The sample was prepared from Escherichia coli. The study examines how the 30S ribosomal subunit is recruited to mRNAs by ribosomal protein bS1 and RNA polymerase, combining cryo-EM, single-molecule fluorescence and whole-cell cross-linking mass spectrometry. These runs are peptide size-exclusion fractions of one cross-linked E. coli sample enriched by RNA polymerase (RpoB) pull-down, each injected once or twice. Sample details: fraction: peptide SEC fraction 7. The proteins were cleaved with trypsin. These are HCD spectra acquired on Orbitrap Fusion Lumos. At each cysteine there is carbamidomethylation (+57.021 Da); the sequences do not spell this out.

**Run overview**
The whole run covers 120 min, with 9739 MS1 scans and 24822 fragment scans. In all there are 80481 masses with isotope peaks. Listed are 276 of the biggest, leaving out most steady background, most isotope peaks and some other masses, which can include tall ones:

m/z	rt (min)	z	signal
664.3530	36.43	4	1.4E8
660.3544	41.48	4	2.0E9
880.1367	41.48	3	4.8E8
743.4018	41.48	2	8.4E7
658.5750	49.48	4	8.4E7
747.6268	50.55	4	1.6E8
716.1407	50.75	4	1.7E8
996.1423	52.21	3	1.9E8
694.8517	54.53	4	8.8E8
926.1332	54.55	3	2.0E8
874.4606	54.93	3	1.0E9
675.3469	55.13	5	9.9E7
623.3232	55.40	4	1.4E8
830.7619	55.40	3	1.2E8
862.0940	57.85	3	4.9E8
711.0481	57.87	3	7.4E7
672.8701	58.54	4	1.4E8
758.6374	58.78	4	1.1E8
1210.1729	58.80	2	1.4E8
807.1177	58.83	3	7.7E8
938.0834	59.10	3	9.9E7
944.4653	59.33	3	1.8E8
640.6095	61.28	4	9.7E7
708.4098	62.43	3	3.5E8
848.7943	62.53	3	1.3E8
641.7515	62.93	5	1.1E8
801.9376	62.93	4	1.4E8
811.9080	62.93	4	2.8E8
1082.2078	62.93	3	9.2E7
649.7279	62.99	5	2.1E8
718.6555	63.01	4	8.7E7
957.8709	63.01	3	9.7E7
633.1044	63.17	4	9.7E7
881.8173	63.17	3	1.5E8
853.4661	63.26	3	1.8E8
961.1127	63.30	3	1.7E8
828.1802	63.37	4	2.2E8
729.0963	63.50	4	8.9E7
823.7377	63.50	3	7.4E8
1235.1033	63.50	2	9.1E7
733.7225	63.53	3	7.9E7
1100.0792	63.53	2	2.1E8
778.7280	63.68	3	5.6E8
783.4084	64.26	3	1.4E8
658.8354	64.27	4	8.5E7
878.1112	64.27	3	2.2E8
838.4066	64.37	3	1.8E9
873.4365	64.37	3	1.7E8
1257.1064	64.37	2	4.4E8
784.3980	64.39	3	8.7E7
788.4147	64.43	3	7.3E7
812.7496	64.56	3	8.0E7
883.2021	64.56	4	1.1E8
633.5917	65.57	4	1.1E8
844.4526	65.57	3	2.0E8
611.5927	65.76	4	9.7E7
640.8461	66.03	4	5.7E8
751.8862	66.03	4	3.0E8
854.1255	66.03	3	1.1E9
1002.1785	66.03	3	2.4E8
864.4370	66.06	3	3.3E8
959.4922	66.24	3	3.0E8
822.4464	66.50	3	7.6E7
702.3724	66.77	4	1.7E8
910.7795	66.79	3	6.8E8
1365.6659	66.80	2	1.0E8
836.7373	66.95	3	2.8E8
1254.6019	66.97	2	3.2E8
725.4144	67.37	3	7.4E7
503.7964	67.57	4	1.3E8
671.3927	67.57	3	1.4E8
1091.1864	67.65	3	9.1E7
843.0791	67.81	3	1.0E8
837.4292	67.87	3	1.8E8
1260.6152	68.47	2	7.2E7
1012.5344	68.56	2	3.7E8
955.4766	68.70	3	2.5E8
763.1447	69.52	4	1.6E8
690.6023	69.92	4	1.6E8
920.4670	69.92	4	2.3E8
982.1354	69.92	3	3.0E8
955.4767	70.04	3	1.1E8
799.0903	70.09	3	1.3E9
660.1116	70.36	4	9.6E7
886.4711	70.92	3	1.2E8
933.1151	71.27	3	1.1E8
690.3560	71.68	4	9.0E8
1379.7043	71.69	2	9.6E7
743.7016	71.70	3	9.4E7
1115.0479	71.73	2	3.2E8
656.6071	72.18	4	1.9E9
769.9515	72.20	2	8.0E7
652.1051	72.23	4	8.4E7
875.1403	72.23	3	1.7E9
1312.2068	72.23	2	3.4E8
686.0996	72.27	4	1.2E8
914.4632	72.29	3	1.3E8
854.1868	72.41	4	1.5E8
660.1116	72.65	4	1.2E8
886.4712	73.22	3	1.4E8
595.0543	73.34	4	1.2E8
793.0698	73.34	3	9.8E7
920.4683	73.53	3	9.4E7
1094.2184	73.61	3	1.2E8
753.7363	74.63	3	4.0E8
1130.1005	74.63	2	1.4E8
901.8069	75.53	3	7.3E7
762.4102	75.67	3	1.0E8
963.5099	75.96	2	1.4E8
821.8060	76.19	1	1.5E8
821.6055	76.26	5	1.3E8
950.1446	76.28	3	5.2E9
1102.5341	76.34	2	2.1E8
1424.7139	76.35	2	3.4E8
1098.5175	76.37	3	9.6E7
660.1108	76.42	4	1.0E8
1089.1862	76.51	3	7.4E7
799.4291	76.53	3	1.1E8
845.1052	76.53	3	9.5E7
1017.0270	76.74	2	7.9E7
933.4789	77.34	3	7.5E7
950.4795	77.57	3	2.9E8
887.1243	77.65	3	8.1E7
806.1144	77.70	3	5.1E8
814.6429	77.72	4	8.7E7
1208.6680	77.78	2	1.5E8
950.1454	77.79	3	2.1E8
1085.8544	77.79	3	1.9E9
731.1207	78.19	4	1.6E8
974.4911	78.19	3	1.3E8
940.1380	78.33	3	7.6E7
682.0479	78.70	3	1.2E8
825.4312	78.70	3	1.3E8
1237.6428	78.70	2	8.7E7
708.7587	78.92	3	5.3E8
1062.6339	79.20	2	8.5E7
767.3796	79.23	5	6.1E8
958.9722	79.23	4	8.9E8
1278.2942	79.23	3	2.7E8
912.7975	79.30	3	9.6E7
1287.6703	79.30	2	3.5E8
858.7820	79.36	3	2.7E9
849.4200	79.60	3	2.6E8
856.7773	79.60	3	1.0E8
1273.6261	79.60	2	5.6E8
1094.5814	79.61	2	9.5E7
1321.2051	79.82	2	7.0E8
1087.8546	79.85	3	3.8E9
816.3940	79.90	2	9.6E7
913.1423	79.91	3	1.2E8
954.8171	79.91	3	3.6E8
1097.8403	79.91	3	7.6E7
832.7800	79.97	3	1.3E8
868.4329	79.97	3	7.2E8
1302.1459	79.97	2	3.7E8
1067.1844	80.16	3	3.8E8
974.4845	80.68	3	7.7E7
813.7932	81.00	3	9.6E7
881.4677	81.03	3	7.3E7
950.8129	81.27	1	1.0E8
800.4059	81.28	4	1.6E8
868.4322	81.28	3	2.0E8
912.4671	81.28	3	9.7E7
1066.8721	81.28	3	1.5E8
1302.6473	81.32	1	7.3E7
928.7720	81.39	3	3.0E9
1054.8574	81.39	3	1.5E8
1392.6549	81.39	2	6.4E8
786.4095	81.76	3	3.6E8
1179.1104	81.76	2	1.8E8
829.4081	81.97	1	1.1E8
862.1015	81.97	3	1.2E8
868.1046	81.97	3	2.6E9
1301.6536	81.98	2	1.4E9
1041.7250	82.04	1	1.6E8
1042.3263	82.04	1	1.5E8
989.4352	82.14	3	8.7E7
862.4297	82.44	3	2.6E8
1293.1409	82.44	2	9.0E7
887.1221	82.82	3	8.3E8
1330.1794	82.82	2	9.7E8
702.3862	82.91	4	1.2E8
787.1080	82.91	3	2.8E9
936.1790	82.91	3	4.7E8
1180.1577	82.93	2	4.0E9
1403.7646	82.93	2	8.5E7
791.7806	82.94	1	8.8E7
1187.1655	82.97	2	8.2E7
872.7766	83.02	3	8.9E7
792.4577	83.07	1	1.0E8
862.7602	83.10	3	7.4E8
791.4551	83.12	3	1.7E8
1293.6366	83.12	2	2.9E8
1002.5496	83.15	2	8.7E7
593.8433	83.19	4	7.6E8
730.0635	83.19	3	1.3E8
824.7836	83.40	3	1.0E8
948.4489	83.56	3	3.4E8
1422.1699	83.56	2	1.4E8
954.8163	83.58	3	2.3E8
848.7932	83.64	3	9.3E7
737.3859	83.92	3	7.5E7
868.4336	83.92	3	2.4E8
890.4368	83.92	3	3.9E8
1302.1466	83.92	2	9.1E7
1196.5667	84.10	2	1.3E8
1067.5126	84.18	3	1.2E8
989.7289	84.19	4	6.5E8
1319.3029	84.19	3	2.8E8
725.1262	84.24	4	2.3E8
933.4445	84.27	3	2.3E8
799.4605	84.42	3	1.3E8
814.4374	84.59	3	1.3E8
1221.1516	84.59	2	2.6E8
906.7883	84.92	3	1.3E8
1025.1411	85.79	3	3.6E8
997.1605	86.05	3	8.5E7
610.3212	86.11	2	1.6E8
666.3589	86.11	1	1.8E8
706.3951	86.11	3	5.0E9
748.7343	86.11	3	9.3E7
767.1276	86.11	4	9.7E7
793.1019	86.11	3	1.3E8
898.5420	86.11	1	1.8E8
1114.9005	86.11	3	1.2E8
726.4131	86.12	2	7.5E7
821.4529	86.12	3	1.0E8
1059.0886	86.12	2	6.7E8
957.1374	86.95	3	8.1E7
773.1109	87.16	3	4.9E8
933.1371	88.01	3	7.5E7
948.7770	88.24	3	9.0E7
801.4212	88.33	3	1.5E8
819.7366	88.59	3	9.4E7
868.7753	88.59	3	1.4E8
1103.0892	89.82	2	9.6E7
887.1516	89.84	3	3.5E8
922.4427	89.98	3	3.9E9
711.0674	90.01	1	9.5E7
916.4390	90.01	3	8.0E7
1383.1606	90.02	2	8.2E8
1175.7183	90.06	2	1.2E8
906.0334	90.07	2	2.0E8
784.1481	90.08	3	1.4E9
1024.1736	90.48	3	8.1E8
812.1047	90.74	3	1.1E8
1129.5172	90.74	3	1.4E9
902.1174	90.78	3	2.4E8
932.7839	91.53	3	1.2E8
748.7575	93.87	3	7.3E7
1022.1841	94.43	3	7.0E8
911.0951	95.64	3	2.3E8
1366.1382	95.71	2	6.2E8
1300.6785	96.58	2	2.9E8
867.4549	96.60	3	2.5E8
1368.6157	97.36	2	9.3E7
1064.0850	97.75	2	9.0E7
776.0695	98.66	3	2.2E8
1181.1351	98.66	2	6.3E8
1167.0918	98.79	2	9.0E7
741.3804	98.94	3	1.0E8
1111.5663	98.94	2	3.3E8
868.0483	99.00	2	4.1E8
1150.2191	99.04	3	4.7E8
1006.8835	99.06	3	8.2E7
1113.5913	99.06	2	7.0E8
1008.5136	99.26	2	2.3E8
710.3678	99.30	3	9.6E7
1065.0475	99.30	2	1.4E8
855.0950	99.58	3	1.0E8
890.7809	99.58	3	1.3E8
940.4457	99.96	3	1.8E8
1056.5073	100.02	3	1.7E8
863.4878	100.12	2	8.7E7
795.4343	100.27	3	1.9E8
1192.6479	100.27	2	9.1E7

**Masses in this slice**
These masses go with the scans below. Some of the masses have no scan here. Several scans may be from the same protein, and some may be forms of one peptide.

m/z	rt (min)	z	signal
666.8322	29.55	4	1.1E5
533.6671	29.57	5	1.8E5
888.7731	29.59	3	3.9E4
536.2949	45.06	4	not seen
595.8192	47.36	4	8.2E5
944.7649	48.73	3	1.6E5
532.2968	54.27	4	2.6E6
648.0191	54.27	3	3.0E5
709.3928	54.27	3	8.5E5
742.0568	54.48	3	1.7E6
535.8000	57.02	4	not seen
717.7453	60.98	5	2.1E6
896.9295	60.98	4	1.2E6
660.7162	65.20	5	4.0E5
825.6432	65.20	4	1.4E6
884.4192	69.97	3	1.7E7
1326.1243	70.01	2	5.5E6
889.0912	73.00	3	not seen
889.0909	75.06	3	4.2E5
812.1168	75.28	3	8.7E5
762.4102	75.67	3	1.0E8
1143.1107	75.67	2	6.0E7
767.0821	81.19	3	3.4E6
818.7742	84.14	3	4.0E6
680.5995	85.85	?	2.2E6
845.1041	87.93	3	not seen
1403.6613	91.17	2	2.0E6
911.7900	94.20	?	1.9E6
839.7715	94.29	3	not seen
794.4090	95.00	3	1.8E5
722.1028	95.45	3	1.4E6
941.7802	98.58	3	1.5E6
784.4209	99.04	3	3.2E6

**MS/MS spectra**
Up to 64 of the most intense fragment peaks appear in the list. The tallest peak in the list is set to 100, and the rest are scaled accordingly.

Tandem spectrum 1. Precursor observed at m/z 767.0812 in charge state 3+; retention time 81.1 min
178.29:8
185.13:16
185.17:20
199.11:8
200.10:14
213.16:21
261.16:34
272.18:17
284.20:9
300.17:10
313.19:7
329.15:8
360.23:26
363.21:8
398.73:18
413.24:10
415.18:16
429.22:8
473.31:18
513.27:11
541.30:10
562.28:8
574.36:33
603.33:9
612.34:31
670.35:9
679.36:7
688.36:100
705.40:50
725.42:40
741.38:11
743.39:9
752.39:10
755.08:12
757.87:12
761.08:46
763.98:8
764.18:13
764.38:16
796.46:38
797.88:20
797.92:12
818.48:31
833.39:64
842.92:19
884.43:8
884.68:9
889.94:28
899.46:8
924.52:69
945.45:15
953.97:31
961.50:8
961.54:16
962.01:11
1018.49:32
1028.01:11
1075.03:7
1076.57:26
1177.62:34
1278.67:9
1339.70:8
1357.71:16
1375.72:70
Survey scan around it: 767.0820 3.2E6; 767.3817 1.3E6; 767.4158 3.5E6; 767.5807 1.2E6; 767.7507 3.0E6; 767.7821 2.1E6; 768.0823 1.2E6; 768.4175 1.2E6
Candidate: VLAEQALAQPTTDE[Methyl]LMTLVNK [highly likely, 90%]
Protein: Phosphoenolpyruvate-protein phosphotransferase (ptsI, P08839)
Fragment matches: int(LA) = 185.13, a2 = 185.17, int(PT) = 199.11, int(QA) = 200.10, b2 = 213.16, y2 = 261.16, b3 = 284.20, int(QAL) = 313.19, int(AEQ) = 329.15, y3 = 360.23, b4 = 413.24, int(PTTD) = 415.18, y4 = 473.31, b5 = 541.30, y5 = 574.36, b6 = 612.34, y12-H2O^2 = 679.36, y12^2 = 688.36, y6 = 705.40, b7 = 725.42, y13-H2O^2 = 743.39, y13^2 = 752.39, precursor-H2O^3 = 761.08, b8 = 796.46, y7 = 818.48, b9 = 924.52, y8 = 961.54, y9 = 1076.57, y10 = 1177.62, y11 = 1278.67, y12-H2O = 1357.71, y12 = 1375.72

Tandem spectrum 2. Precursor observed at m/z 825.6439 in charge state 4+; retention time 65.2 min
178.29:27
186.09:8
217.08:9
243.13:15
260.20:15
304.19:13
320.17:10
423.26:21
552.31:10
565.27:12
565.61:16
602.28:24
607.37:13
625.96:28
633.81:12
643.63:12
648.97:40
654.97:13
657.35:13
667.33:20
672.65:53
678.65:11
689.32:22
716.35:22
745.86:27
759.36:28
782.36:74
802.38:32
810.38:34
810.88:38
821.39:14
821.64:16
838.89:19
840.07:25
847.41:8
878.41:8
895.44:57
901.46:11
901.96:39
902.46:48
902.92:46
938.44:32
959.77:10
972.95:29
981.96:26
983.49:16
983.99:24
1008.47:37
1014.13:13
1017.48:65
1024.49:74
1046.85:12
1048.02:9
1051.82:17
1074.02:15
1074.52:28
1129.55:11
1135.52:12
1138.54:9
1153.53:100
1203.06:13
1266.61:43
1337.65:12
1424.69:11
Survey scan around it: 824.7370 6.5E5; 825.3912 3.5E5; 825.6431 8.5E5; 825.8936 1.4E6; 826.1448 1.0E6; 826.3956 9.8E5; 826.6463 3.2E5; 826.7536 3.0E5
Candidate: DKHMTADAAAHEVIEGQASALEELDDEYLK [almost certain, 98%]
Protein: Phosphoenolpyruvate-protein phosphotransferase (ptsI, P08839)
Fragment matches: int(GQ) = 186.09, int(IE) = 243.13, y2 = 260.20, y3 = 423.26, y4 = 552.31, b17^3 = 602.28, b18^3 = 625.96, y10^2 = 633.81, b19^3 = 654.97, y5 = 667.33, b20^3 = 678.65, b13^2 = 689.32, b21^3 = 716.35, b14^2 = 745.86, b22^3 = 759.36, y6 = 782.36, b23^3 = 802.38, b15^2 = 810.38, b15^2+i = 810.88, precursor-NH3^4 = 821.39, precursor-NH3^4+i = 821.64, b16^2 = 838.89, b24^3 = 840.07, b25^3 = 878.41, y7 = 895.44, b17^2 = 902.92, b18^2 = 938.44, b27^3 = 959.77, b19-H2O^2 = 972.95, b19^2 = 981.96, b20-H2O^2 = 1008.47, b28^3 = 1014.13, b20^2 = 1017.48, y8 = 1024.49, b29^3 = 1051.82, b21^2 = 1074.02, b21^2+i = 1074.52, y9-H2O = 1135.52, b22^2 = 1138.54, y9 = 1153.53, b23^2 = 1203.06, y10 = 1266.61, y11 = 1337.65, y12 = 1424.69

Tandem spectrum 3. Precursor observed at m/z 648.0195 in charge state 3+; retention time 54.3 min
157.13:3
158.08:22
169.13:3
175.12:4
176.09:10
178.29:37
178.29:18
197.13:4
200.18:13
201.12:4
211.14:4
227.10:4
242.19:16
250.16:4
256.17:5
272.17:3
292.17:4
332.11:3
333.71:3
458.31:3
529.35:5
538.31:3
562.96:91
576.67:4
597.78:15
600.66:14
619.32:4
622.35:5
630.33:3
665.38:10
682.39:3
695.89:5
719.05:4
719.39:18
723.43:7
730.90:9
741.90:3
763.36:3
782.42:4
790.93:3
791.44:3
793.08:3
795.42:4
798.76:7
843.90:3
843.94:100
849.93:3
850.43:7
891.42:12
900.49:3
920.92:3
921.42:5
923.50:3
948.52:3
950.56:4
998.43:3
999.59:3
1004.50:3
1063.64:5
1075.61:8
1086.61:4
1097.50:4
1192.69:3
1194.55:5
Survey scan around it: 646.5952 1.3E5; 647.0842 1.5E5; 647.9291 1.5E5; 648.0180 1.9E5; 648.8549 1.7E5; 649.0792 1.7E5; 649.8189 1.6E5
Candidate: AAIPEMHELNIGHAIIGR [almost certain, 99%]
Protein: Pyridoxine 5'-phosphate synthase (pdxJ, P0A795)
Fragment matches: y1 = 175.12, b3 = 256.17, y6^2 = 333.71, y4 = 458.31, y5 = 529.35, y15^3 = 562.96, y16^3 = 600.66, y12^2 = 665.38, y7 = 723.43, y13^2 = 730.90, y14^2 = 795.42, y15^2 = 843.94, y16^2 = 900.49, y9 = 950.56, y10 = 1063.64, y11 = 1192.69

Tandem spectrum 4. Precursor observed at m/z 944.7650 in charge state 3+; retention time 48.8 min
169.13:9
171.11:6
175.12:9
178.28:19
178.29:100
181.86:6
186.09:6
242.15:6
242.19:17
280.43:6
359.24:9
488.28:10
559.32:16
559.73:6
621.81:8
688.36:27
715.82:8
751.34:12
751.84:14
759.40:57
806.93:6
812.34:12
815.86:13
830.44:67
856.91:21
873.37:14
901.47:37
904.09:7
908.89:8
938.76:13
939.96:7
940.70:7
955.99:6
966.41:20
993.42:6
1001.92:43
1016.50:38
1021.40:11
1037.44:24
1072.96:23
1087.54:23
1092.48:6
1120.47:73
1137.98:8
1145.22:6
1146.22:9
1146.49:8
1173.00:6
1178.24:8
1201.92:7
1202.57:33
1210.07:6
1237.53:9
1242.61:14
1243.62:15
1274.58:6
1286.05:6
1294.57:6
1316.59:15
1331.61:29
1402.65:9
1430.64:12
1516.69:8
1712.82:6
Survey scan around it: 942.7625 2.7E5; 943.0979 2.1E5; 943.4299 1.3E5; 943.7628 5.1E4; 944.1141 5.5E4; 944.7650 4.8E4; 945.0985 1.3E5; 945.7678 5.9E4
Candidate: YGEQYQHDVPVNAEDADAAAEAELAR [almost certain, 99%]
Protein: DNA translocase FtsK (ftsK, Q8X5H9)
Fragment matches: y1 = 175.12, int(NA) = 186.09, y3 = 359.24, y4 = 488.28, y5 = 559.32, y6 = 688.36, b12^2 = 715.82, b13^2 = 751.34, b13^2+i = 751.84, y7 = 759.40, b14^2 = 815.86, y8 = 830.44, y17^2 = 856.91, b15^2 = 873.37, y9 = 901.47, b16^2 = 908.89, precursor-H2O^3 = 938.76, b17^2 = 966.41, b18-NH3^2 = 993.42, b18^2 = 1001.92, y10 = 1016.50, b8 = 1021.40, b19^2 = 1037.44, b20^2 = 1072.96, y11 = 1087.54, a9 = 1092.48, b9 = 1120.47, b22^2 = 1173.00, y12 = 1202.57, b23^2 = 1237.53, b11 = 1316.59, y13 = 1331.61, y14 = 1402.65, b12 = 1430.64, y15 = 1516.69, y17 = 1712.82

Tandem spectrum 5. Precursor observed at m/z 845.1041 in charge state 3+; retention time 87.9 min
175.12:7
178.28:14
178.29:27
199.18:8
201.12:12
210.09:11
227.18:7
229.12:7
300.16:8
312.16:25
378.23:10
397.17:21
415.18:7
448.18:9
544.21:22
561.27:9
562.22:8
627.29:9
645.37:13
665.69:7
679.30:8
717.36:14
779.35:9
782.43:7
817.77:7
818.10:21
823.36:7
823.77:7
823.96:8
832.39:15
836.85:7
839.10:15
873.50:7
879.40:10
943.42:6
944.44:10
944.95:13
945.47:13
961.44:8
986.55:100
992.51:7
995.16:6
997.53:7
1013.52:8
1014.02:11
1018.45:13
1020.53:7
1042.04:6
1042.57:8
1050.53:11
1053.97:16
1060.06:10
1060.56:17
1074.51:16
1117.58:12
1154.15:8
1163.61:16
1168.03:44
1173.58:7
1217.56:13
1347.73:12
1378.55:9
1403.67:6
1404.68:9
Candidate: EGLDM[Oxidation]PEVSLVAILDADKEGFLR [highly likely, 90%]
Protein: UvrABC system protein B (uvrB, P0A8F9)
Fragment matches: y1 = 175.12, b3 = 300.16, b4-H2O = 397.17, b4 = 415.18, b5-H2O = 544.21, b5 = 562.22, precursor-CH4SO^3 = 823.77, y15^2 = 823.96, precursor-H2O^3 = 839.10, y16^2 = 873.50, y18^2 = 986.55, y9 = 1050.53, y19^2 = 1060.06, y19^2+i = 1060.56, y20^2 = 1117.58, y10 = 1163.61, y12 = 1347.73

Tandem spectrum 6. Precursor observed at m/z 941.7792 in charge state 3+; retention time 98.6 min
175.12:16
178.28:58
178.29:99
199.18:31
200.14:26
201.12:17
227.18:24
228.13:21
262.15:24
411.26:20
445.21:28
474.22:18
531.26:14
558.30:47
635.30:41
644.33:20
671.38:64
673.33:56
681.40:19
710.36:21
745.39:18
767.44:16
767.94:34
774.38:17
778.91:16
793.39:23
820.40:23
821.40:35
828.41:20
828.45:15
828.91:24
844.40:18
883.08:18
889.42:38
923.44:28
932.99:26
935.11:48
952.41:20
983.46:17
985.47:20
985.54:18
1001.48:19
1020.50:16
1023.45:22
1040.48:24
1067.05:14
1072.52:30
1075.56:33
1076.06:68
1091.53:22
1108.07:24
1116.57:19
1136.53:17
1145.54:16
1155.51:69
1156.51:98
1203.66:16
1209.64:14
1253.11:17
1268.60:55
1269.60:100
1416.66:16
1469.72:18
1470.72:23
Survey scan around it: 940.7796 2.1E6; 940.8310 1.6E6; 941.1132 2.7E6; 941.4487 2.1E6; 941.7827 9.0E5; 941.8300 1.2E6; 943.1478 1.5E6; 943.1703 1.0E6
Candidate: GFNNFIDPISPDELAGLAMESEVDSR [about even, 60%]
Protein: Ribosomal protein uL16 3-hydroxylase (roxA, P27431), if the peptide is right
Fragment matches: y1 = 175.12, y2 = 262.15, y8 = 952.41, b9-NH3 = 1001.48, y9 = 1023.45, y10 = 1136.53, y23^2 = 1253.11

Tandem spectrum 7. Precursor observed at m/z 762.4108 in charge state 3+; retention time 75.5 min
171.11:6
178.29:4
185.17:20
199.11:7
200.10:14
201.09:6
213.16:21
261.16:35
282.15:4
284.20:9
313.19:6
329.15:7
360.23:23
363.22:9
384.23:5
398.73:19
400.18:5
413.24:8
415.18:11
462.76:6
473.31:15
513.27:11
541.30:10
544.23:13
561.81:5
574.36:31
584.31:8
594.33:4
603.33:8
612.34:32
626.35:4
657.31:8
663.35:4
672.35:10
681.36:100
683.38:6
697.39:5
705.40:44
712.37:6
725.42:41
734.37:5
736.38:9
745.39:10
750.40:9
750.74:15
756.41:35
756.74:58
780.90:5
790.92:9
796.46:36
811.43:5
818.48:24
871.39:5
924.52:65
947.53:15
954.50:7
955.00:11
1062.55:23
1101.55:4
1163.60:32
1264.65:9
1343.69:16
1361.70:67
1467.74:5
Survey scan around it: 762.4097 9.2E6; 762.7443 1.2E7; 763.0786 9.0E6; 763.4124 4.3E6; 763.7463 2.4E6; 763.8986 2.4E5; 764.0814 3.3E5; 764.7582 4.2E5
Compared with scan 1, the neutral mass is about 14.01 Da lighter. Shared peaks include scan 1's b8, b9, y2, y3, y4, y5, y6 and y7. Moved by the same mass: scan 1's y8 to 947.53, y9 to 1062.55, y10 to 1163.60, y11 to 1264.65, y12 to 1361.70.
Candidate: VLAEQALAQPTTDELMTLVNK [almost certain, 99%]
Protein: Phosphoenolpyruvate-protein phosphotransferase (ptsI, P08839)
Fragment matches: int(PT-CO) = 171.11, a2 = 185.17, int(PT) = 199.11, int(QA) = 200.10, int(AE) = 201.09, b2 = 213.16, y2 = 261.16, b3 = 284.20, int(QAL) = 313.19, int(AEQ) = 329.15, y3 = 360.23, int(QALA) = 384.23, int(AEQA) = 400.18, b4 = 413.24, int(PTTD) = 415.18, y4 = 473.31, b5 = 541.30, int(PTTDE) = 544.23, y5 = 574.36, b6-H2O = 594.33, b6 = 612.34, int(PTTDEL) = 657.31, y12-H2O^2 = 672.35, y12^2 = 681.36, y6 = 705.40, b7 = 725.42, y13-H2O^2 = 736.38, y13^2 = 745.39, precursor-H2O^3 = 756.41, precursor-NH3^3 = 756.74, y14^2 = 780.90, b8 = 796.46, y7 = 818.48, b9 = 924.52, y8 = 947.53, y9 = 1062.55, y10 = 1163.60, y11 = 1264.65, y12-H2O = 1343.69, y12 = 1361.70, b14 = 1467.74

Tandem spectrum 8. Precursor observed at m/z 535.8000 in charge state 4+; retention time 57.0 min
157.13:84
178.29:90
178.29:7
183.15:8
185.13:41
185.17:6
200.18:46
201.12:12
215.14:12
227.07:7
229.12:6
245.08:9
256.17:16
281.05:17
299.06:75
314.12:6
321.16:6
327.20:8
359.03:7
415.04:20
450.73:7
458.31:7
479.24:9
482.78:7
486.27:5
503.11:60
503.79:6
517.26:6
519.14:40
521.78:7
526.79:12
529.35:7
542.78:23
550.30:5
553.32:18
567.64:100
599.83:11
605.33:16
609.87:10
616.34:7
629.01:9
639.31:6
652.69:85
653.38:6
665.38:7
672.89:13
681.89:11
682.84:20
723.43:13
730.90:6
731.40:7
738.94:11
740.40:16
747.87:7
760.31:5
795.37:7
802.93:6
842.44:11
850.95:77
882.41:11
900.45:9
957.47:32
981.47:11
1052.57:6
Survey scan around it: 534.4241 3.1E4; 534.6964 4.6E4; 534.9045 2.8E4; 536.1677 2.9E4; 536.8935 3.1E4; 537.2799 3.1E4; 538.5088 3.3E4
Candidate: AIAAIPE[Methyl]MHELNIGHAIIGR [less likely, 35%]
Protein: Pyridoxine 5'-phosphate synthase (pdxJ, P0A795), if the peptide is right
Fragment matches: a2 = 157.13, b2 = 185.13, b3 = 256.17, b4 = 327.20, y4 = 458.31, y5 = 529.35, y15^3 = 567.64, y16^3 = 605.33, y17^3 = 629.01, y18^3 = 652.69, y12^2 = 665.38, y7 = 723.43, y13^2 = 730.90, y13^2+i = 731.40, y15-NH3^2 = 842.44, y15^2 = 850.95

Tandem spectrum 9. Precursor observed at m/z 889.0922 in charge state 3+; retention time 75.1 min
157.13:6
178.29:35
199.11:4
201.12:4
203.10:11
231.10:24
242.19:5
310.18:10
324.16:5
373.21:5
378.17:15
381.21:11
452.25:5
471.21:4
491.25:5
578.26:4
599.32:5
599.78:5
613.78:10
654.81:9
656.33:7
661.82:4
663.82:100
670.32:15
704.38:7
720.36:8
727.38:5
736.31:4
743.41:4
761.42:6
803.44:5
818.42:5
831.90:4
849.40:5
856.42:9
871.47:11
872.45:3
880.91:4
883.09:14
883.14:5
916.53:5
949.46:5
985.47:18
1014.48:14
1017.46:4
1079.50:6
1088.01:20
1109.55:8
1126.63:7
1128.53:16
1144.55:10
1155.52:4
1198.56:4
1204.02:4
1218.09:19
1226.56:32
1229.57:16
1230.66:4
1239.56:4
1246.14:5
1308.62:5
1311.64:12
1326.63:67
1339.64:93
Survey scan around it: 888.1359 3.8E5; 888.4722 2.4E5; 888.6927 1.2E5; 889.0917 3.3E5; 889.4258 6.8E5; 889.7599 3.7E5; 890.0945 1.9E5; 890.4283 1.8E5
Candidate: TEFLFMDRDALPTE[Methyl]EEQFAAYK [highly likely, 90%]
Protein: Phosphoenolpyruvate-protein phosphotransferase (ptsI, P08839)
Fragment matches: int(PT) = 199.11, a2 = 203.10, b2 = 231.10, y2 = 310.18, b3 = 378.17, y3 = 381.21, y4 = 452.25, int(PTE[Methyl]E) = 471.21, b4 = 491.25, b9^2 = 578.26, y5 = 599.32, b10^2 = 613.78, y11-H2O^2 = 654.81, y11^2 = 663.82, b11^2 = 670.32, y12^2 = 720.36, y6 = 727.38, b14-H2O^2 = 831.90, y7 = 856.42, precursor-H2O^3 = 883.09, y8 = 985.47, y17^2 = 1014.48, y18-NH3^2 = 1079.50, y18^2 = 1088.01, y9 = 1128.53, y19^2 = 1144.55, b9 = 1155.52, a10 = 1198.56, y20^2 = 1218.09, b10 = 1226.56, y10 = 1229.57, y11-H2O = 1308.62, a11 = 1311.64, y11 = 1326.63, b11 = 1339.64

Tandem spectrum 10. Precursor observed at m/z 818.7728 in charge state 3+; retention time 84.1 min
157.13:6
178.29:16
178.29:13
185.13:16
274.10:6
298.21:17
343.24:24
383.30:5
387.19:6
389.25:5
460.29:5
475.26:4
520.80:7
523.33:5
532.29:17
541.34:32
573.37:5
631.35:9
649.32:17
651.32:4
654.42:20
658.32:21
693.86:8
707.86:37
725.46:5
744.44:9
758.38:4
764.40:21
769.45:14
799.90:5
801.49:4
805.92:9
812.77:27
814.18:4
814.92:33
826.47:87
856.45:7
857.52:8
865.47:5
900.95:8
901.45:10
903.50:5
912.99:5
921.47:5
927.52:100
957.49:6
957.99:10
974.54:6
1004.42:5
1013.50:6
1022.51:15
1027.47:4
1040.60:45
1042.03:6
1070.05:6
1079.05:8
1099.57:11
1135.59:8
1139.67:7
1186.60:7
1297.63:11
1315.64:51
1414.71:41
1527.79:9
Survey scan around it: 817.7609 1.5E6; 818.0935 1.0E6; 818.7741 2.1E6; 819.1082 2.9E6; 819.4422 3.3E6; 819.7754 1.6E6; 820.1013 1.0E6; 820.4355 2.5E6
Candidate: IALLAMYHDASEVLTGDLPTPVK [almost certain, 99%]
Protein: 5'-deoxynucleotidase YfbR (yfbR, Q8XCV3)
Fragment matches: a2 = 157.13, b2 = 185.13, int(DAS) = 274.10, b3 = 298.21, y3 = 343.24, int(ASEV) = 387.19, y10^2 = 520.80, y5-H2O = 523.33, y5 = 541.34, b12-H2O^2 = 649.32, y6 = 654.42, b12^2 = 658.32, b13^2 = 707.86, b14^2 = 764.40, y7 = 769.45, b15-H2O^2 = 805.92, precursor-H2O^3 = 812.77, b15^2 = 814.92, y8 = 826.47, b17^2 = 900.95, b17^2+i = 901.45, y17^2 = 921.47, y9 = 927.52, b18^2 = 957.49, b18^2+i = 957.99, y19-H2O^2 = 1013.50, y19^2 = 1022.51, y10 = 1040.60, y20-H2O^2 = 1070.05, y20^2 = 1079.05, b10 = 1099.57, y21^2 = 1135.59, y11 = 1139.67, b11 = 1186.60, b12-H2O = 1297.63, b12 = 1315.64, b13 = 1414.71, b14 = 1527.79

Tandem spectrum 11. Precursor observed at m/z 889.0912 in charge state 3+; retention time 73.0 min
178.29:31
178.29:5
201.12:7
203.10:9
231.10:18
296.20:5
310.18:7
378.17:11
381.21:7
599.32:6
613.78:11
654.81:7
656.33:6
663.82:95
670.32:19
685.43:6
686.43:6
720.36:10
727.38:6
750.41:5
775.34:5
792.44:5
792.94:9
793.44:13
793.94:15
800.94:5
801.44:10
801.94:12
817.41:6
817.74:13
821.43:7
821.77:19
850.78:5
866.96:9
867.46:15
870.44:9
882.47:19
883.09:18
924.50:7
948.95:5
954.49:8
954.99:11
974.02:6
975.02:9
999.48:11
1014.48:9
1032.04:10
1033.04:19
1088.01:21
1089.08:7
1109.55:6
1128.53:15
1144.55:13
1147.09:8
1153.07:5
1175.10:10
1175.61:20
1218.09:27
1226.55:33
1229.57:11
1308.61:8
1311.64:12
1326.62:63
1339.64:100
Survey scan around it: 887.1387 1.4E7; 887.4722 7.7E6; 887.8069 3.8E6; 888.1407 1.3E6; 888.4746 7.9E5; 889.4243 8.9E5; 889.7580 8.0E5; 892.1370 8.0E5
The same precursor as scan 9, but 2 min earlier. A modification may sit on another residue here, which would move the fragments between the two sites. The peaks in common include that scan's y10, y11, y11^2, y12^2, y17^2, y18^2, y19^2 and y20^2.
Candidate: TEFLFMDRDALPTEEE[Methyl]QFAAYK [highly likely, 85%]
Protein: Phosphoenolpyruvate-protein phosphotransferase (ptsI, P08839)
Fragment matches: a2 = 203.10, b2 = 231.10, y2 = 310.18, b3 = 378.17, y3 = 381.21, y5 = 599.32, b10^2 = 613.78, y11-H2O^2 = 654.81, y11^2 = 663.82, b11^2 = 670.32, y12^2 = 720.36, y6 = 727.38, y7 = 870.44, precursor-H2O^3 = 883.09, y16^2 = 948.95, y8 = 999.48, y17^2 = 1014.48, y18^2 = 1088.01, y9 = 1128.53, y19^2 = 1144.55, y20^2 = 1218.09, b10 = 1226.55, y10 = 1229.57, y11-H2O = 1308.61, a11 = 1311.64, y11 = 1326.62, b11 = 1339.64

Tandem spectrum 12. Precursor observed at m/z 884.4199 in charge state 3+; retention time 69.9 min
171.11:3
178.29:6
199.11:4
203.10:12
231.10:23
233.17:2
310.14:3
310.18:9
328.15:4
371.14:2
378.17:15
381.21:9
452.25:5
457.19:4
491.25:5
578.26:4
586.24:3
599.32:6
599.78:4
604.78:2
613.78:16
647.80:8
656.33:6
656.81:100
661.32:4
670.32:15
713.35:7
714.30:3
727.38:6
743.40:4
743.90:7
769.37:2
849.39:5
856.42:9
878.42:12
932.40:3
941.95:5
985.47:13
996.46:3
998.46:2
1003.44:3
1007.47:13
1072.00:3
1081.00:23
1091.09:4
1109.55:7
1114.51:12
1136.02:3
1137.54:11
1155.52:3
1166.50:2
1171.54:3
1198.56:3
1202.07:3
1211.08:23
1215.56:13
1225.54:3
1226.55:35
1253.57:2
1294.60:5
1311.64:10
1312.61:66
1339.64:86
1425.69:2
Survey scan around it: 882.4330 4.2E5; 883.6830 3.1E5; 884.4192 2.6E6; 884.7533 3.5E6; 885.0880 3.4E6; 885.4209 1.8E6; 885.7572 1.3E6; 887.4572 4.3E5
Against scan 11, this peptide measures about 14.01 Da lighter. Recurring here: that scan's b10, b10^2, b11, b11^2, y2, y3, y5 and y6. Shifted by that mass: scan 11's y7 to 856.42, y8 to 985.47, y9 to 1114.51, y10 to 1215.56, y11 to 1312.61.
Candidate: TEFLFMDRDALPTEEEQFAAYK [almost certain, 99%]
Protein: Phosphoenolpyruvate-protein phosphotransferase (ptsI, P08839)
Fragment matches: int(PT-CO) = 171.11, int(PT) = 199.11, a2 = 203.10, b2 = 231.10, int(PTE-H2O) = 310.14, y2 = 310.18, int(PTE) = 328.15, b3 = 378.17, y3 = 381.21, y4 = 452.25, int(PTEE) = 457.19, b4 = 491.25, b9^2 = 578.26, int(PTEEE) = 586.24, y5 = 599.32, b10-H2O^2 = 604.78, b10^2 = 613.78, y11-H2O^2 = 647.80, y11^2 = 656.81, b11-H2O^2 = 661.32, b11^2 = 670.32, y12^2 = 713.35, int(PTEEEQ) = 714.30, y6 = 727.38, y7 = 856.42, precursor-H2O^3 = 878.42, y16^2 = 941.95, y8 = 985.47, y17-H2O^2 = 998.46, y17^2 = 1007.47, y18-H2O^2 = 1072.00, y18^2 = 1081.00, y9 = 1114.51, b19^2 = 1136.02, y19^2 = 1137.54, b9 = 1155.52, b20^2 = 1171.54, a10 = 1198.56, y20-H2O^2 = 1202.07, y20^2 = 1211.08, y10 = 1215.56, b10 = 1226.55, y11-H2O = 1294.60, a11 = 1311.64, y11 = 1312.61, b11 = 1339.64, y12 = 1425.69

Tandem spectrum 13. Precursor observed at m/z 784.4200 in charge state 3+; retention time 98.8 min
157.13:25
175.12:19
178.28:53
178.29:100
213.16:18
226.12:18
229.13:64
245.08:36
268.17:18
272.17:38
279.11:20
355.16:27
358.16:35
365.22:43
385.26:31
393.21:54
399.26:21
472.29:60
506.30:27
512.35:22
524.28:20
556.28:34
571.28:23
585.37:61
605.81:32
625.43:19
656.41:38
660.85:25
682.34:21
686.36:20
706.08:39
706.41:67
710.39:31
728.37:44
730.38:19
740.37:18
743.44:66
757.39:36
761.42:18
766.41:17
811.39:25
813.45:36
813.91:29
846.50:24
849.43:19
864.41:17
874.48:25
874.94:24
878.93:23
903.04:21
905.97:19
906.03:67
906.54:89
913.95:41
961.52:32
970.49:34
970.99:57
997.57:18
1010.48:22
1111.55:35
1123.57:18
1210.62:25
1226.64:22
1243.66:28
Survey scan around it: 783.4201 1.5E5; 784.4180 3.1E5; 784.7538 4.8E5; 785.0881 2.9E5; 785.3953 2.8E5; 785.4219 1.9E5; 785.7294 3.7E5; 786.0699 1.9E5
Candidate: ATLLLLGM[Oxidation]GLDEFSMSAISIPR [almost certain, 99%]
Protein: Phosphoenolpyruvate-protein phosphotransferase (ptsI, P08839)
Fragment matches: y1 = 175.12, b3-H2O = 268.17, y2 = 272.17, int(LDE) = 358.16, y3 = 385.26, b4 = 399.26, y4 = 472.29, b5 = 512.35, y5 = 585.37, b6 = 625.43, y6 = 656.41, y7 = 743.44, y8 = 874.48, y9 = 961.52, b12 = 1243.66

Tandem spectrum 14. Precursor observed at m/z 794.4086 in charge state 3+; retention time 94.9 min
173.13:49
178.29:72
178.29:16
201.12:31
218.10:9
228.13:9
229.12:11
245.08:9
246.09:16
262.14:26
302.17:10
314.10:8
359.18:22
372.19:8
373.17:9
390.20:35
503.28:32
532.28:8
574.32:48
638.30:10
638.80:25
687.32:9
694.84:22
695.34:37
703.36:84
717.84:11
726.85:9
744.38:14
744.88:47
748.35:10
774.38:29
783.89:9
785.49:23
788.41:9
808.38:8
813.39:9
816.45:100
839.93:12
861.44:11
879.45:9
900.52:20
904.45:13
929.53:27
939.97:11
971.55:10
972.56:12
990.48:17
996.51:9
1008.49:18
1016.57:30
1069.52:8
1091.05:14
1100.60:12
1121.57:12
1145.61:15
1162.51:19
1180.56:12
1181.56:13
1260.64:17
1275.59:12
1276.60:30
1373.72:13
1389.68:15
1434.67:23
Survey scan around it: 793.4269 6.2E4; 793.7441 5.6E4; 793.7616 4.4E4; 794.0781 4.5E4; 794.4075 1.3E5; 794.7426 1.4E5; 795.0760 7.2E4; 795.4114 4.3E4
Candidate: TVTTFSELELDESLLEALQDK [almost certain, 99%]
Protein: ATP-dependent RNA helicase SrmB (srmB, P21507)
Fragment matches: a2 = 173.13, b2 = 201.12, int(LD) = 229.12, int(DE) = 245.08, y2 = 262.14, b3 = 302.17, y3-H2O = 372.19, y3-NH3 = 373.17, y3 = 390.20, y4 = 503.28, b5-H2O = 532.28, y5 = 574.32, y6 = 703.36, b7-H2O = 748.35, y7 = 816.45, b8-H2O = 861.44, b8 = 879.45, y8 = 929.53, b9-H2O = 990.48, b9 = 1008.49, y9 = 1016.57, y19^2 = 1091.05, b10 = 1121.57, y10 = 1145.61, y11 = 1260.64, y12 = 1373.72, b13-H2O = 1434.67

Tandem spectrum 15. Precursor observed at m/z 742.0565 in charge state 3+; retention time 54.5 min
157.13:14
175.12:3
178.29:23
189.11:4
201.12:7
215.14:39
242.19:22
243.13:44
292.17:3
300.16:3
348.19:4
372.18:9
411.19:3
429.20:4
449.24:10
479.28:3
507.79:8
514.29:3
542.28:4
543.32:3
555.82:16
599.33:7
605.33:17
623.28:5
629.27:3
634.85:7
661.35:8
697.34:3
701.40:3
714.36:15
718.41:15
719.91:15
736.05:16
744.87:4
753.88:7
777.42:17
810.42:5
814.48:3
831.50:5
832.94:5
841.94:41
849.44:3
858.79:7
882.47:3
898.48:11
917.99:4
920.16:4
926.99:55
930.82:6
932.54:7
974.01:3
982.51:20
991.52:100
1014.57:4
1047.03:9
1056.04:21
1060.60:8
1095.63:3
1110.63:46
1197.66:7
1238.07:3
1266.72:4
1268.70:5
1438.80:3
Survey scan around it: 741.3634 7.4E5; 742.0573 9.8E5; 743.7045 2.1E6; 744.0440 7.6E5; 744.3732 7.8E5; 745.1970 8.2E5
Candidate: LEEGLEDGLAHQTLLGVTGSGK [almost certain, 99%]
Protein: UvrABC system protein B (uvrB, P0A8F9)
Fragment matches: int(VT) = 201.12, a2 = 215.14, b2 = 243.13, int(EGL) = 300.16, y4 = 348.19, b3 = 372.18, b4-H2O = 411.19, b4 = 429.20, y5 = 449.24, a5 = 514.29, b5 = 542.28, y12^2 = 599.33, y7 = 605.33, y13^2 = 634.85, y20^3 = 661.35, b13^2 = 697.34, y8 = 718.41, y15^2 = 719.91, precursor-H2O^3 = 736.05, b14-H2O^2 = 744.87, b14^2 = 753.88, y16^2 = 777.42, b15^2 = 810.42, y9 = 831.50, y17-H2O^2 = 832.94, y17^2 = 841.94, y18^2 = 898.48, y19-H2O^2 = 917.99, y19^2 = 926.99, y10 = 932.54, y20-H2O^2 = 982.51, y20^2 = 991.52, y21-H2O^2 = 1047.03, y21^2 = 1056.04, y11 = 1060.60, y12 = 1197.66, y13 = 1268.70, y15 = 1438.80

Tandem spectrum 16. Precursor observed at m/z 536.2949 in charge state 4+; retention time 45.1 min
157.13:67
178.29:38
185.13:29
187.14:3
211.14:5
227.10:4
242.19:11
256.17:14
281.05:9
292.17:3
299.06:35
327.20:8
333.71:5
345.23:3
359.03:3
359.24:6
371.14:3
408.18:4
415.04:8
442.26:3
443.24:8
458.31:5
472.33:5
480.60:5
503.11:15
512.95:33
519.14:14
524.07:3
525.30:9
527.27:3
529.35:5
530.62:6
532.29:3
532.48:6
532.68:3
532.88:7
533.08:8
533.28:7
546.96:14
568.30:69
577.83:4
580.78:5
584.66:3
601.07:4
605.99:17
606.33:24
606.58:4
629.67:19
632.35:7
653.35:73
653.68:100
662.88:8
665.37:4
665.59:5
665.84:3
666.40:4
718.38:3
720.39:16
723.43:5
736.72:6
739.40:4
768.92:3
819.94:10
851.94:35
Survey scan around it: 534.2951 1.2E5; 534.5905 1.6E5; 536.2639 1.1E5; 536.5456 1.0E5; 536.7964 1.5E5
Relative to scan 3, this peptide measures about 200.11 Da heavier. The peaks in common include scan 3's y4, y5, y6^2, y7 and y12^2. Moved by the same mass, divided by the ion's charge: scan 3's y15^3 to 629.67 (y17^3 here).
Candidate: AIAAIPEM[Oxidation]HELNIGHAIIGR [almost certain, 99%]
Protein: Pyridoxine 5'-phosphate synthase (pdxJ, P0A795)
Fragment matches: a2 = 157.13, b2 = 185.13, int(IP) = 211.14, int(PE) = 227.10, b3 = 256.17, b4 = 327.20, y6^2 = 333.71, y3 = 345.23, y4 = 458.31, y5 = 529.35, y15^3 = 568.30, y16^3 = 605.99, y16^3+i = 606.33, y17^3 = 629.67, y18^3 = 653.35, y18^3+i = 653.68, y12^2 = 665.37, y6 = 666.40, y7 = 723.43, y15-CH4SO^2 = 819.94, y15^2 = 851.94

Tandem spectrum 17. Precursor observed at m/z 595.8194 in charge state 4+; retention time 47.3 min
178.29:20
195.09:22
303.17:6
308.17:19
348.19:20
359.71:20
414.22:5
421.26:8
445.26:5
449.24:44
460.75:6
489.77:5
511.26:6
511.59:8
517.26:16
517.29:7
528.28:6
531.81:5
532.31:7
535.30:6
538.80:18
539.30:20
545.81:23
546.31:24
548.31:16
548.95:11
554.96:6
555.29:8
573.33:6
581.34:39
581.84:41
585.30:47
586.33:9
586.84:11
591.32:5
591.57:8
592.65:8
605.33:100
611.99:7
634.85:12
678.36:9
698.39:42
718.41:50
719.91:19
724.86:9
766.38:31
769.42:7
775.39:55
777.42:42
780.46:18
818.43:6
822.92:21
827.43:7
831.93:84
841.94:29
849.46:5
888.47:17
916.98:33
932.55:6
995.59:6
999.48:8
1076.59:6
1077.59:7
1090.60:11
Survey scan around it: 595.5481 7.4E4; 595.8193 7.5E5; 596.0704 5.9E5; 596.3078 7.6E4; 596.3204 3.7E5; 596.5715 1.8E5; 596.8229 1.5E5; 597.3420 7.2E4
Relative to scan 15, the neutral mass is about 156.10 Da heavier. Shared peaks include scan 15's y5, y7, y8, y10, y13^2, y15^2, y16^2 and y17^2. Moved by the same mass, divided by the ion's charge: scan 15's b3 to 528.28 (b4 here), b4 to 585.30 (b5 here), b5 to 698.39 (b6 here), b13^2 to 775.39 (b14^2 here), b14^2 to 831.93 (b15^2 here).
Candidate: RLEEGLEDGLAHQTLLGVTGSGK [almost certain, 99%]
Protein: UvrABC system protein B (uvrB, P0A8F9)
Fragment matches: y7^2 = 303.17, y4 = 348.19, y8^2 = 359.71, b7^2 = 414.22, y5 = 449.24, b4-NH3 = 511.26, b14^3 = 517.26, b4 = 528.28, y6 = 548.31, b15^3 = 554.96, b15^3+i = 555.29, b5 = 585.30, precursor-H2O^4 = 591.32, precursor-NH3^4 = 591.57, b16^3 = 592.65, y7 = 605.33, y13^2 = 634.85, b19^3 = 678.36, b6 = 698.39, y8 = 718.41, y15^2 = 719.91, b13^2 = 724.86, b14-H2O^2 = 766.38, b14^2 = 775.39, y16^2 = 777.42, b15-H2O^2 = 822.92, b7 = 827.43, b15^2 = 831.93, y17^2 = 841.94, b16^2 = 888.47, b17^2 = 916.98, y10 = 932.55, b9 = 999.48

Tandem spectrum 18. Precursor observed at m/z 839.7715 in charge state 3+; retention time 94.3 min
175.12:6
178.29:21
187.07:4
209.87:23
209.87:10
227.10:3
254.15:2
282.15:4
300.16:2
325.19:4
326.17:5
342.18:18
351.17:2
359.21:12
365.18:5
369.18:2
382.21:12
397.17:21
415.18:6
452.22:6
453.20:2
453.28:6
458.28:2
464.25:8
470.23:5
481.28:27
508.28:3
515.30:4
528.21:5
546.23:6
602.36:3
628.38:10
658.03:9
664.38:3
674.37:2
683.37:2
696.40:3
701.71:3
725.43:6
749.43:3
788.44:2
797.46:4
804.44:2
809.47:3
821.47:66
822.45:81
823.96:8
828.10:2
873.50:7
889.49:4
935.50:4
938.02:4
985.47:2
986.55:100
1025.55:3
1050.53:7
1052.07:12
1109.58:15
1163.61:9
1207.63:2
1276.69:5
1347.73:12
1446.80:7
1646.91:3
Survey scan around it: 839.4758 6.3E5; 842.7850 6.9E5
Compared with scan 5, the neutral mass is about 16.00 Da lighter. Shared peaks include that scan's b4, y1, y9, y10, y12, y15^2, y16^2 and y18^2. Shifted by that mass, divided by the ion's charge: scan 5's b5 to 546.23, y19^2 to 1052.07, y20^2 to 1109.58.
Candidate: EGLDMPEVSLVAILDADKEGFLR [almost certain, 99%]
Protein: UvrABC system protein B (uvrB, P0A8F9)
Fragment matches: y1 = 175.12, b2 = 187.07, b3-H2O = 282.15, b3 = 300.16, int(PEV) = 326.17, b4-H2O = 397.17, b4 = 415.18, b5-H2O = 528.21, b5 = 546.23, y12^2 = 674.37, y6 = 749.43, y15^2 = 823.96, y16^2 = 873.50, y8 = 935.50, y17^2 = 938.02, y18^2 = 986.55, y9 = 1050.53, y19^2 = 1052.07, y20^2 = 1109.58, y10 = 1163.61, y11 = 1276.69, y12 = 1347.73, y13 = 1446.80, y15 = 1646.91
Likely also present: IKPGQLVLLEAFGGGFTWGSALVR (3+, m/z 839.48): y6 = 602.36, y7 = 788.44, y8 = 889.49, y12 = 1207.63

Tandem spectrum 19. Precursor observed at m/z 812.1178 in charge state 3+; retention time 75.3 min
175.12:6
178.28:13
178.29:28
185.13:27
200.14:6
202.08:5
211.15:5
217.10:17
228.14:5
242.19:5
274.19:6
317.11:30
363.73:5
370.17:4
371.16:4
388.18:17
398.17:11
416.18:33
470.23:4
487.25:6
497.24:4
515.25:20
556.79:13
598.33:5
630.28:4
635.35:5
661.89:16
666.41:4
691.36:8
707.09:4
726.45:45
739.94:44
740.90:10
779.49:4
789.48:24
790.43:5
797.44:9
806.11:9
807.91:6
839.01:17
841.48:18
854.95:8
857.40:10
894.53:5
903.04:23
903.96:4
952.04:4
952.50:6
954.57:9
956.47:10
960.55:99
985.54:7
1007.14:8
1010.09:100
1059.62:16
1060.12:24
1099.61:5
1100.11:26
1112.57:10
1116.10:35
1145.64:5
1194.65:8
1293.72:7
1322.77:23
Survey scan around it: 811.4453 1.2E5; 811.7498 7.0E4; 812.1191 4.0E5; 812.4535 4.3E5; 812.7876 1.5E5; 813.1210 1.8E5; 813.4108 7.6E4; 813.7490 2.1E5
Candidate: SGGDVVDQVVRPTGLLDPIIEVR [almost certain, 99%]
Protein: UvrABC system protein B (uvrB, P0A8F9)
Fragment matches: y1 = 175.12, int(QV-CO) = 200.14, b3 = 202.08, int(PI) = 211.15, int(QV) = 228.14, y2 = 274.19, b4 = 317.11, y6^2 = 363.73, a5 = 388.18, b5-H2O = 398.17, b5 = 416.18, a6 = 487.25, b6-H2O = 497.24, b6 = 515.25, b11^2 = 556.79, b7 = 630.28, y12^2 = 661.89, y6 = 726.45, y13^2 = 739.94, b15^2 = 740.90, y14^2 = 789.48, b16^2 = 797.44, precursor-H2O^3 = 806.11, y15^2 = 839.01, y7 = 841.48, b17^2 = 854.95, b9 = 857.40, y16-NH3^2 = 894.53, y16^2 = 903.04, y17-NH3^2 = 952.04, y8 = 954.57, b10 = 956.47, y17^2 = 960.55, y18^2 = 1010.09, y19^2 = 1059.62, y19^2+i = 1060.12, b11 = 1112.57, y21^2 = 1145.64, y12 = 1322.77

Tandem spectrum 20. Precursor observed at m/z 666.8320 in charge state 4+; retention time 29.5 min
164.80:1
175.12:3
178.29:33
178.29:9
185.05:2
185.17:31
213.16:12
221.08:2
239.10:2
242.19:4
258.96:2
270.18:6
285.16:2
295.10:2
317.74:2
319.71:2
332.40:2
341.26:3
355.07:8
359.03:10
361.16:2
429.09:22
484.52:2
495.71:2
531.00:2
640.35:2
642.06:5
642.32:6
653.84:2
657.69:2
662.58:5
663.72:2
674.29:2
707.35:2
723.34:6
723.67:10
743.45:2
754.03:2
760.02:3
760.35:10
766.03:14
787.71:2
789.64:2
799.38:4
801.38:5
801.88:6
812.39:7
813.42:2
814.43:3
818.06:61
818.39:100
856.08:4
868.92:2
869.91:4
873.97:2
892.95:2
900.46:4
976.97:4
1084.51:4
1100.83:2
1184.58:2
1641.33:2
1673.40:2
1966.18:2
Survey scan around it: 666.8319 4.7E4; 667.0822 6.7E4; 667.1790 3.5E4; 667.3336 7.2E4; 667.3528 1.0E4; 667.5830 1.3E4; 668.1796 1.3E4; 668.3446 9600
Candidate: VIGVQSENVHGMAASFHSGEITTHR [highly likely, 90%]
Protein: L-threonine dehydratase catabolic TdcB (tdcB, P0AGF8)
Fragment matches: y1 = 175.12, a2 = 185.17, b2 = 213.16, a3 = 242.19, b3 = 270.18, int(GVQ) = 285.16, y24^4 = 642.06, y24^4+i = 642.32, precursor-NH3^4 = 662.58, y13^2 = 707.35, y20^3 = 723.34, y20^3+i = 723.67, y21^3 = 766.03, y15^2 = 801.38, y15^2+i = 801.88, y7 = 813.42, y23^3 = 818.06, y23^3+i = 818.39, y16^2 = 869.91, y8 = 900.46, y20^2 = 1084.51, y10 = 1184.58

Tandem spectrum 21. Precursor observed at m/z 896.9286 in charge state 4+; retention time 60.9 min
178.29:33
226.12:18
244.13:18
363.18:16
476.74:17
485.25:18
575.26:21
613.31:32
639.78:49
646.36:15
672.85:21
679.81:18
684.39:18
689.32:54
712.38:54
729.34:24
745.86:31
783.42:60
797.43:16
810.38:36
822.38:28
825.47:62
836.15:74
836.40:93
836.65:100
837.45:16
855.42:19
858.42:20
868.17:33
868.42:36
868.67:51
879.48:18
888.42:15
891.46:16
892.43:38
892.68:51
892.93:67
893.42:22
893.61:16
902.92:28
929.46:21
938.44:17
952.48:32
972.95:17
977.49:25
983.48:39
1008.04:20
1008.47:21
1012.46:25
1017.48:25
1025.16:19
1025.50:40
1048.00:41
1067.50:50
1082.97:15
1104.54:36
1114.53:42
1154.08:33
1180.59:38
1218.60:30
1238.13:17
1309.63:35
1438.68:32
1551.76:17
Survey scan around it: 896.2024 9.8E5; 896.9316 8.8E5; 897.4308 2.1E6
Against scan 2, the neutral mass is about 285.14 Da heavier. Recurring here: that scan's b13^2, b14^2, b15^2, b17^2, b18^2 and b20^2. Shifted by that mass: that scan's y4 to 837.45 (y6 here), y5 to 952.48 (y7 here), y6 to 1067.50 (y8 here), y7 to 1180.59 (y9 here), y8 to 1309.63 (y10 here).
Candidate: DKHMTADAAAHEVIEGQASALEELDDEYLKER [almost certain, 99%]
Protein: Phosphoenolpyruvate-protein phosphotransferase (ptsI, P08839)
Fragment matches: b2-H2O = 226.12, b2 = 244.13, b3-H2O = 363.18, y7^2 = 476.74, b11^2 = 575.26, b12^2 = 639.78, b13^2 = 689.32, b14^2 = 745.86, b15^2 = 810.38, y30^4 = 836.15, y30^4+i = 836.40, y30^4+2i = 836.65, y6 = 837.45, y14^2 = 855.42, y22^3 = 858.42, y31^4 = 868.17, y31^4+i = 868.42, y31^4+2i = 868.67, precursor-H2O^4 = 892.43, precursor-NH3^4 = 892.68, precursor-NH3^4+i = 892.93, b17^2 = 902.92, y25^3 = 929.46, b18^2 = 938.44, y7 = 952.48, b19-H2O^2 = 972.95, y17^2 = 983.48, b20-H2O^2 = 1008.47, b10 = 1012.46, b20^2 = 1017.48, y28^3 = 1025.16, y28^3+i = 1025.50, y18^2 = 1048.00, y8 = 1067.50, y19^2 = 1104.54, y30^3 = 1114.53, y20^2 = 1154.08, y9 = 1180.59, y21^2 = 1218.60, y10 = 1309.63, y11 = 1438.68, y12 = 1551.76

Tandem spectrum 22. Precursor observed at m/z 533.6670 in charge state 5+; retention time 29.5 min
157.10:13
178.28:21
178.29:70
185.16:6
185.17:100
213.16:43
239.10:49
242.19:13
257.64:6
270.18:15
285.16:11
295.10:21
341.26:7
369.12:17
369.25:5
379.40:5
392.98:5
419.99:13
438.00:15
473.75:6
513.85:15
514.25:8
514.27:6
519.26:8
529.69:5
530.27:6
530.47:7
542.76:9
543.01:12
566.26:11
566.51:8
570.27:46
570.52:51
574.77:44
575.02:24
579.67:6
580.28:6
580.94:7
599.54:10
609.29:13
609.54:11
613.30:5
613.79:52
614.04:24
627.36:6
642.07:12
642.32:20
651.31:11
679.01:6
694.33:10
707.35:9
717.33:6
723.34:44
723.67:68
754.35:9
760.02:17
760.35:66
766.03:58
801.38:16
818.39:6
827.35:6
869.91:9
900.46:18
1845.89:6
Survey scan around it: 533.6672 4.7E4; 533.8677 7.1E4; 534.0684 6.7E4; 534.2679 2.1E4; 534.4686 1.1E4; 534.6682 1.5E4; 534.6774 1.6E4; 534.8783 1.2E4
Same neutral mass as scan 20, in a different charge state and at about the same time. Shared peaks include that scan's b2, b3, y8, y13^2, y15^2, y16^2, y20^3 and y21^3.
Candidate: VIGVQSENVHGMAASFHSGEITTHR [almost certain, 99%]
Protein: L-threonine dehydratase catabolic TdcB (tdcB, P0AGF8)
Fragment matches: a2 = 185.17, b2 = 213.16, a3 = 242.19, y4^2 = 257.64, b3 = 270.18, int(GVQ) = 285.16, a4 = 341.26, b4 = 369.25, y24^5 = 513.85, y4 = 514.27, y9^2 = 519.26, y16^3 = 580.28, y17^3 = 613.30, y5 = 627.36, y18^3 = 651.31, y19^3 = 694.33, y13^2 = 707.35, y20^3 = 723.34, y20^3+i = 723.67, y21^3 = 766.03, y15^2 = 801.38, y16^2 = 869.91, y8 = 900.46

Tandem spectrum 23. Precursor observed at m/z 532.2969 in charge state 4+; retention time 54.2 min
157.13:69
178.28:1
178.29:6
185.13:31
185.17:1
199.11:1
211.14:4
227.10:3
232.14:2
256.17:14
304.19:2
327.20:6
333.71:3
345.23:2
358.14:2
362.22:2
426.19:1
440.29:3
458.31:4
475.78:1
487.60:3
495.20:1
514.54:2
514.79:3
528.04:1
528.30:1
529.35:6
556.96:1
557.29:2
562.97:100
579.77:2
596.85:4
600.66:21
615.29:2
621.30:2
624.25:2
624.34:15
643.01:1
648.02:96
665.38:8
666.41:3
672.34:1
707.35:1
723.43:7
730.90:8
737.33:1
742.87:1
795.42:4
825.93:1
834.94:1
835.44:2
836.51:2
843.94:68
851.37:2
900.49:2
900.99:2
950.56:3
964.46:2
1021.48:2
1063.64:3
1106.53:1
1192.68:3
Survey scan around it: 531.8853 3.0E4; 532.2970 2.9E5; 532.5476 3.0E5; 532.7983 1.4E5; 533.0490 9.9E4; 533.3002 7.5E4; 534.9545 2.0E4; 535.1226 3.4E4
Relative to scan 16, this peptide measures about 15.99 Da lighter. Shared peaks include that scan's b4, y3, y4, y5, y6, y6^2, y7 and y12^2. Moved by the same mass, divided by the ion's charge: scan 16's y15^2 to 843.94, y15^3 to 562.97, y16^3 to 600.66, y17^3 to 624.34, y18^3 to 648.02.
Candidate: AIAAIPEMHELNIGHAIIGR [almost certain, 99%]
Protein: Pyridoxine 5'-phosphate synthase (pdxJ, P0A795)
Fragment matches: a2 = 157.13, b2 = 185.13, int(PE-CO) = 199.11, int(IP) = 211.14, int(PE) = 227.10, y2 = 232.14, b3 = 256.17, b4 = 327.20, y6^2 = 333.71, y3 = 345.23, int(PEM) = 358.14, y7^2 = 362.22, b5 = 440.29, y4 = 458.31, y9^2 = 475.78, y13^3 = 487.60, int(PEMH) = 495.20, y19^4 = 514.54, y19^4+i = 514.79, precursor-NH3^4 = 528.04, precursor-NH3^4+i = 528.30, y5 = 529.35, b16^3 = 556.96, b16^3+i = 557.29, y15^3 = 562.97, y11^2 = 596.85, y16^3 = 600.66, int(PEMHE) = 624.25, y17^3 = 624.34, y18^3 = 648.02, y12^2 = 665.38, y6 = 666.41, y7 = 723.43, int(PEMHEL) = 737.33, y14^2 = 795.42, b16-H2O^2 = 825.93, b16^2 = 834.94, y15-NH3^2 = 835.44, y8 = 836.51, y15^2 = 843.94, y16^2 = 900.49, y16^2+i = 900.99, y9 = 950.56, y10 = 1063.64, y11 = 1192.68

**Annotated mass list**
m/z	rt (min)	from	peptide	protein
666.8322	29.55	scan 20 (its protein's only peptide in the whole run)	VIGVQSENVHGMAASFHSGEITTHR	tdcB (rests on one peptide)
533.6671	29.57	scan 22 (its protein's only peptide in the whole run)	VIGVQSENVHGMAASFHSGEITTHR	tdcB (rests on one peptide)
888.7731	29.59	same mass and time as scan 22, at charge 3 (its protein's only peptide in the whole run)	VIGVQSENVHGMAASFHSGEITTHR	tdcB (rests on one peptide)
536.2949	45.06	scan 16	AIAAIPEM[Oxidation]HELNIGHAIIGR	pdxJ
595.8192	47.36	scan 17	RLEEGLEDGLAHQTLLGVTGSGK	uvrB
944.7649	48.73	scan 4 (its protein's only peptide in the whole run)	YGEQYQHDVPVNAEDADAAAEAELAR	ftsK (rests on one peptide)
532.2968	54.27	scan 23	AIAAIPEMHELNIGHAIIGR	pdxJ
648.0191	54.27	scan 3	AAIPEMHELNIGHAIIGR	pdxJ
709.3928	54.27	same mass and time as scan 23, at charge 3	AIAAIPEMHELNIGHAIIGR	pdxJ
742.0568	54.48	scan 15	LEEGLEDGLAHQTLLGVTGSGK	uvrB
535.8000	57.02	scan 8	AIAAIPE[Methyl]MHELNIGHAIIGR (only a guess)	pdxJ, if the peptide is right
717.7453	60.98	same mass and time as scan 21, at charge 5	DKHMTADAAAHEVIEGQASALEELDDEYLKER	ptsI
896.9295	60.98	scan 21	DKHMTADAAAHEVIEGQASALEELDDEYLKER	ptsI
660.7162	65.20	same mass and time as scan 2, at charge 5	DKHMTADAAAHEVIEGQASALEELDDEYLK	ptsI
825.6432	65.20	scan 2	DKHMTADAAAHEVIEGQASALEELDDEYLK	ptsI
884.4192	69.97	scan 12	TEFLFMDRDALPTEEEQFAAYK	ptsI
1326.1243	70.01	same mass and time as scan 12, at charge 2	TEFLFMDRDALPTEEEQFAAYK	ptsI
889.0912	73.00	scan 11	TEFLFMDRDALPTEEE[Methyl]QFAAYK	ptsI
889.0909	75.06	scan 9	TEFLFMDRDALPTE[Methyl]EEQFAAYK	ptsI
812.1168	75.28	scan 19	SGGDVVDQVVRPTGLLDPIIEVR	uvrB
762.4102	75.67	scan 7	VLAEQALAQPTTDELMTLVNK	ptsI
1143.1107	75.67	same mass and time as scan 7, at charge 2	VLAEQALAQPTTDELMTLVNK	ptsI
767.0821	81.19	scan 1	VLAEQALAQPTTDE[Methyl]LMTLVNK	ptsI
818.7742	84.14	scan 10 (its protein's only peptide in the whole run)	IALLAMYHDASEVLTGDLPTPVK	yfbR (rests on one peptide)
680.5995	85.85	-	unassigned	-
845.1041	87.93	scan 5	EGLDM[Oxidation]PEVSLVAILDADKEGFLR	uvrB
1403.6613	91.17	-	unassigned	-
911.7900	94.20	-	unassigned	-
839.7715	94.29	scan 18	EGLDMPEVSLVAILDADKEGFLR	uvrB
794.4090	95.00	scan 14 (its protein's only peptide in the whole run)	TVTTFSELELDESLLEALQDK	srmB (rests on one peptide)
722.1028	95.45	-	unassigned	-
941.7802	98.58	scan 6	GFNNFIDPISPDELAGLAMESEVDSR (uncertain)	roxA, if the peptide is right
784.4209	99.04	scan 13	ATLLLLGM[Oxidation]GLDEFSMSAISIPR	ptsI

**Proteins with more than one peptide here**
- Scans 1, 2, 7, 9, 11, 12, 13 and 21: 5 peptides of Phosphoenolpyruvate-protein phosphotransferase (ptsI, P08839). These scans cover residues 95-126, 297-318, 511-532 and 547-567 of its 575 residues.
- Scans 3, 16 and 23: 2 peptides of Pyridoxine 5'-phosphate synthase (pdxJ, P0A795). These scans cover residues 202-221 of its 243 residues. Scan 8 may belong here too.
- Scans 5, 15, 17, 18 and 19: 4 peptides of UvrABC system protein B (uvrB, P0A8F9). These scans cover residues 23-45, 404-426 and 508-530 of its 673 residues.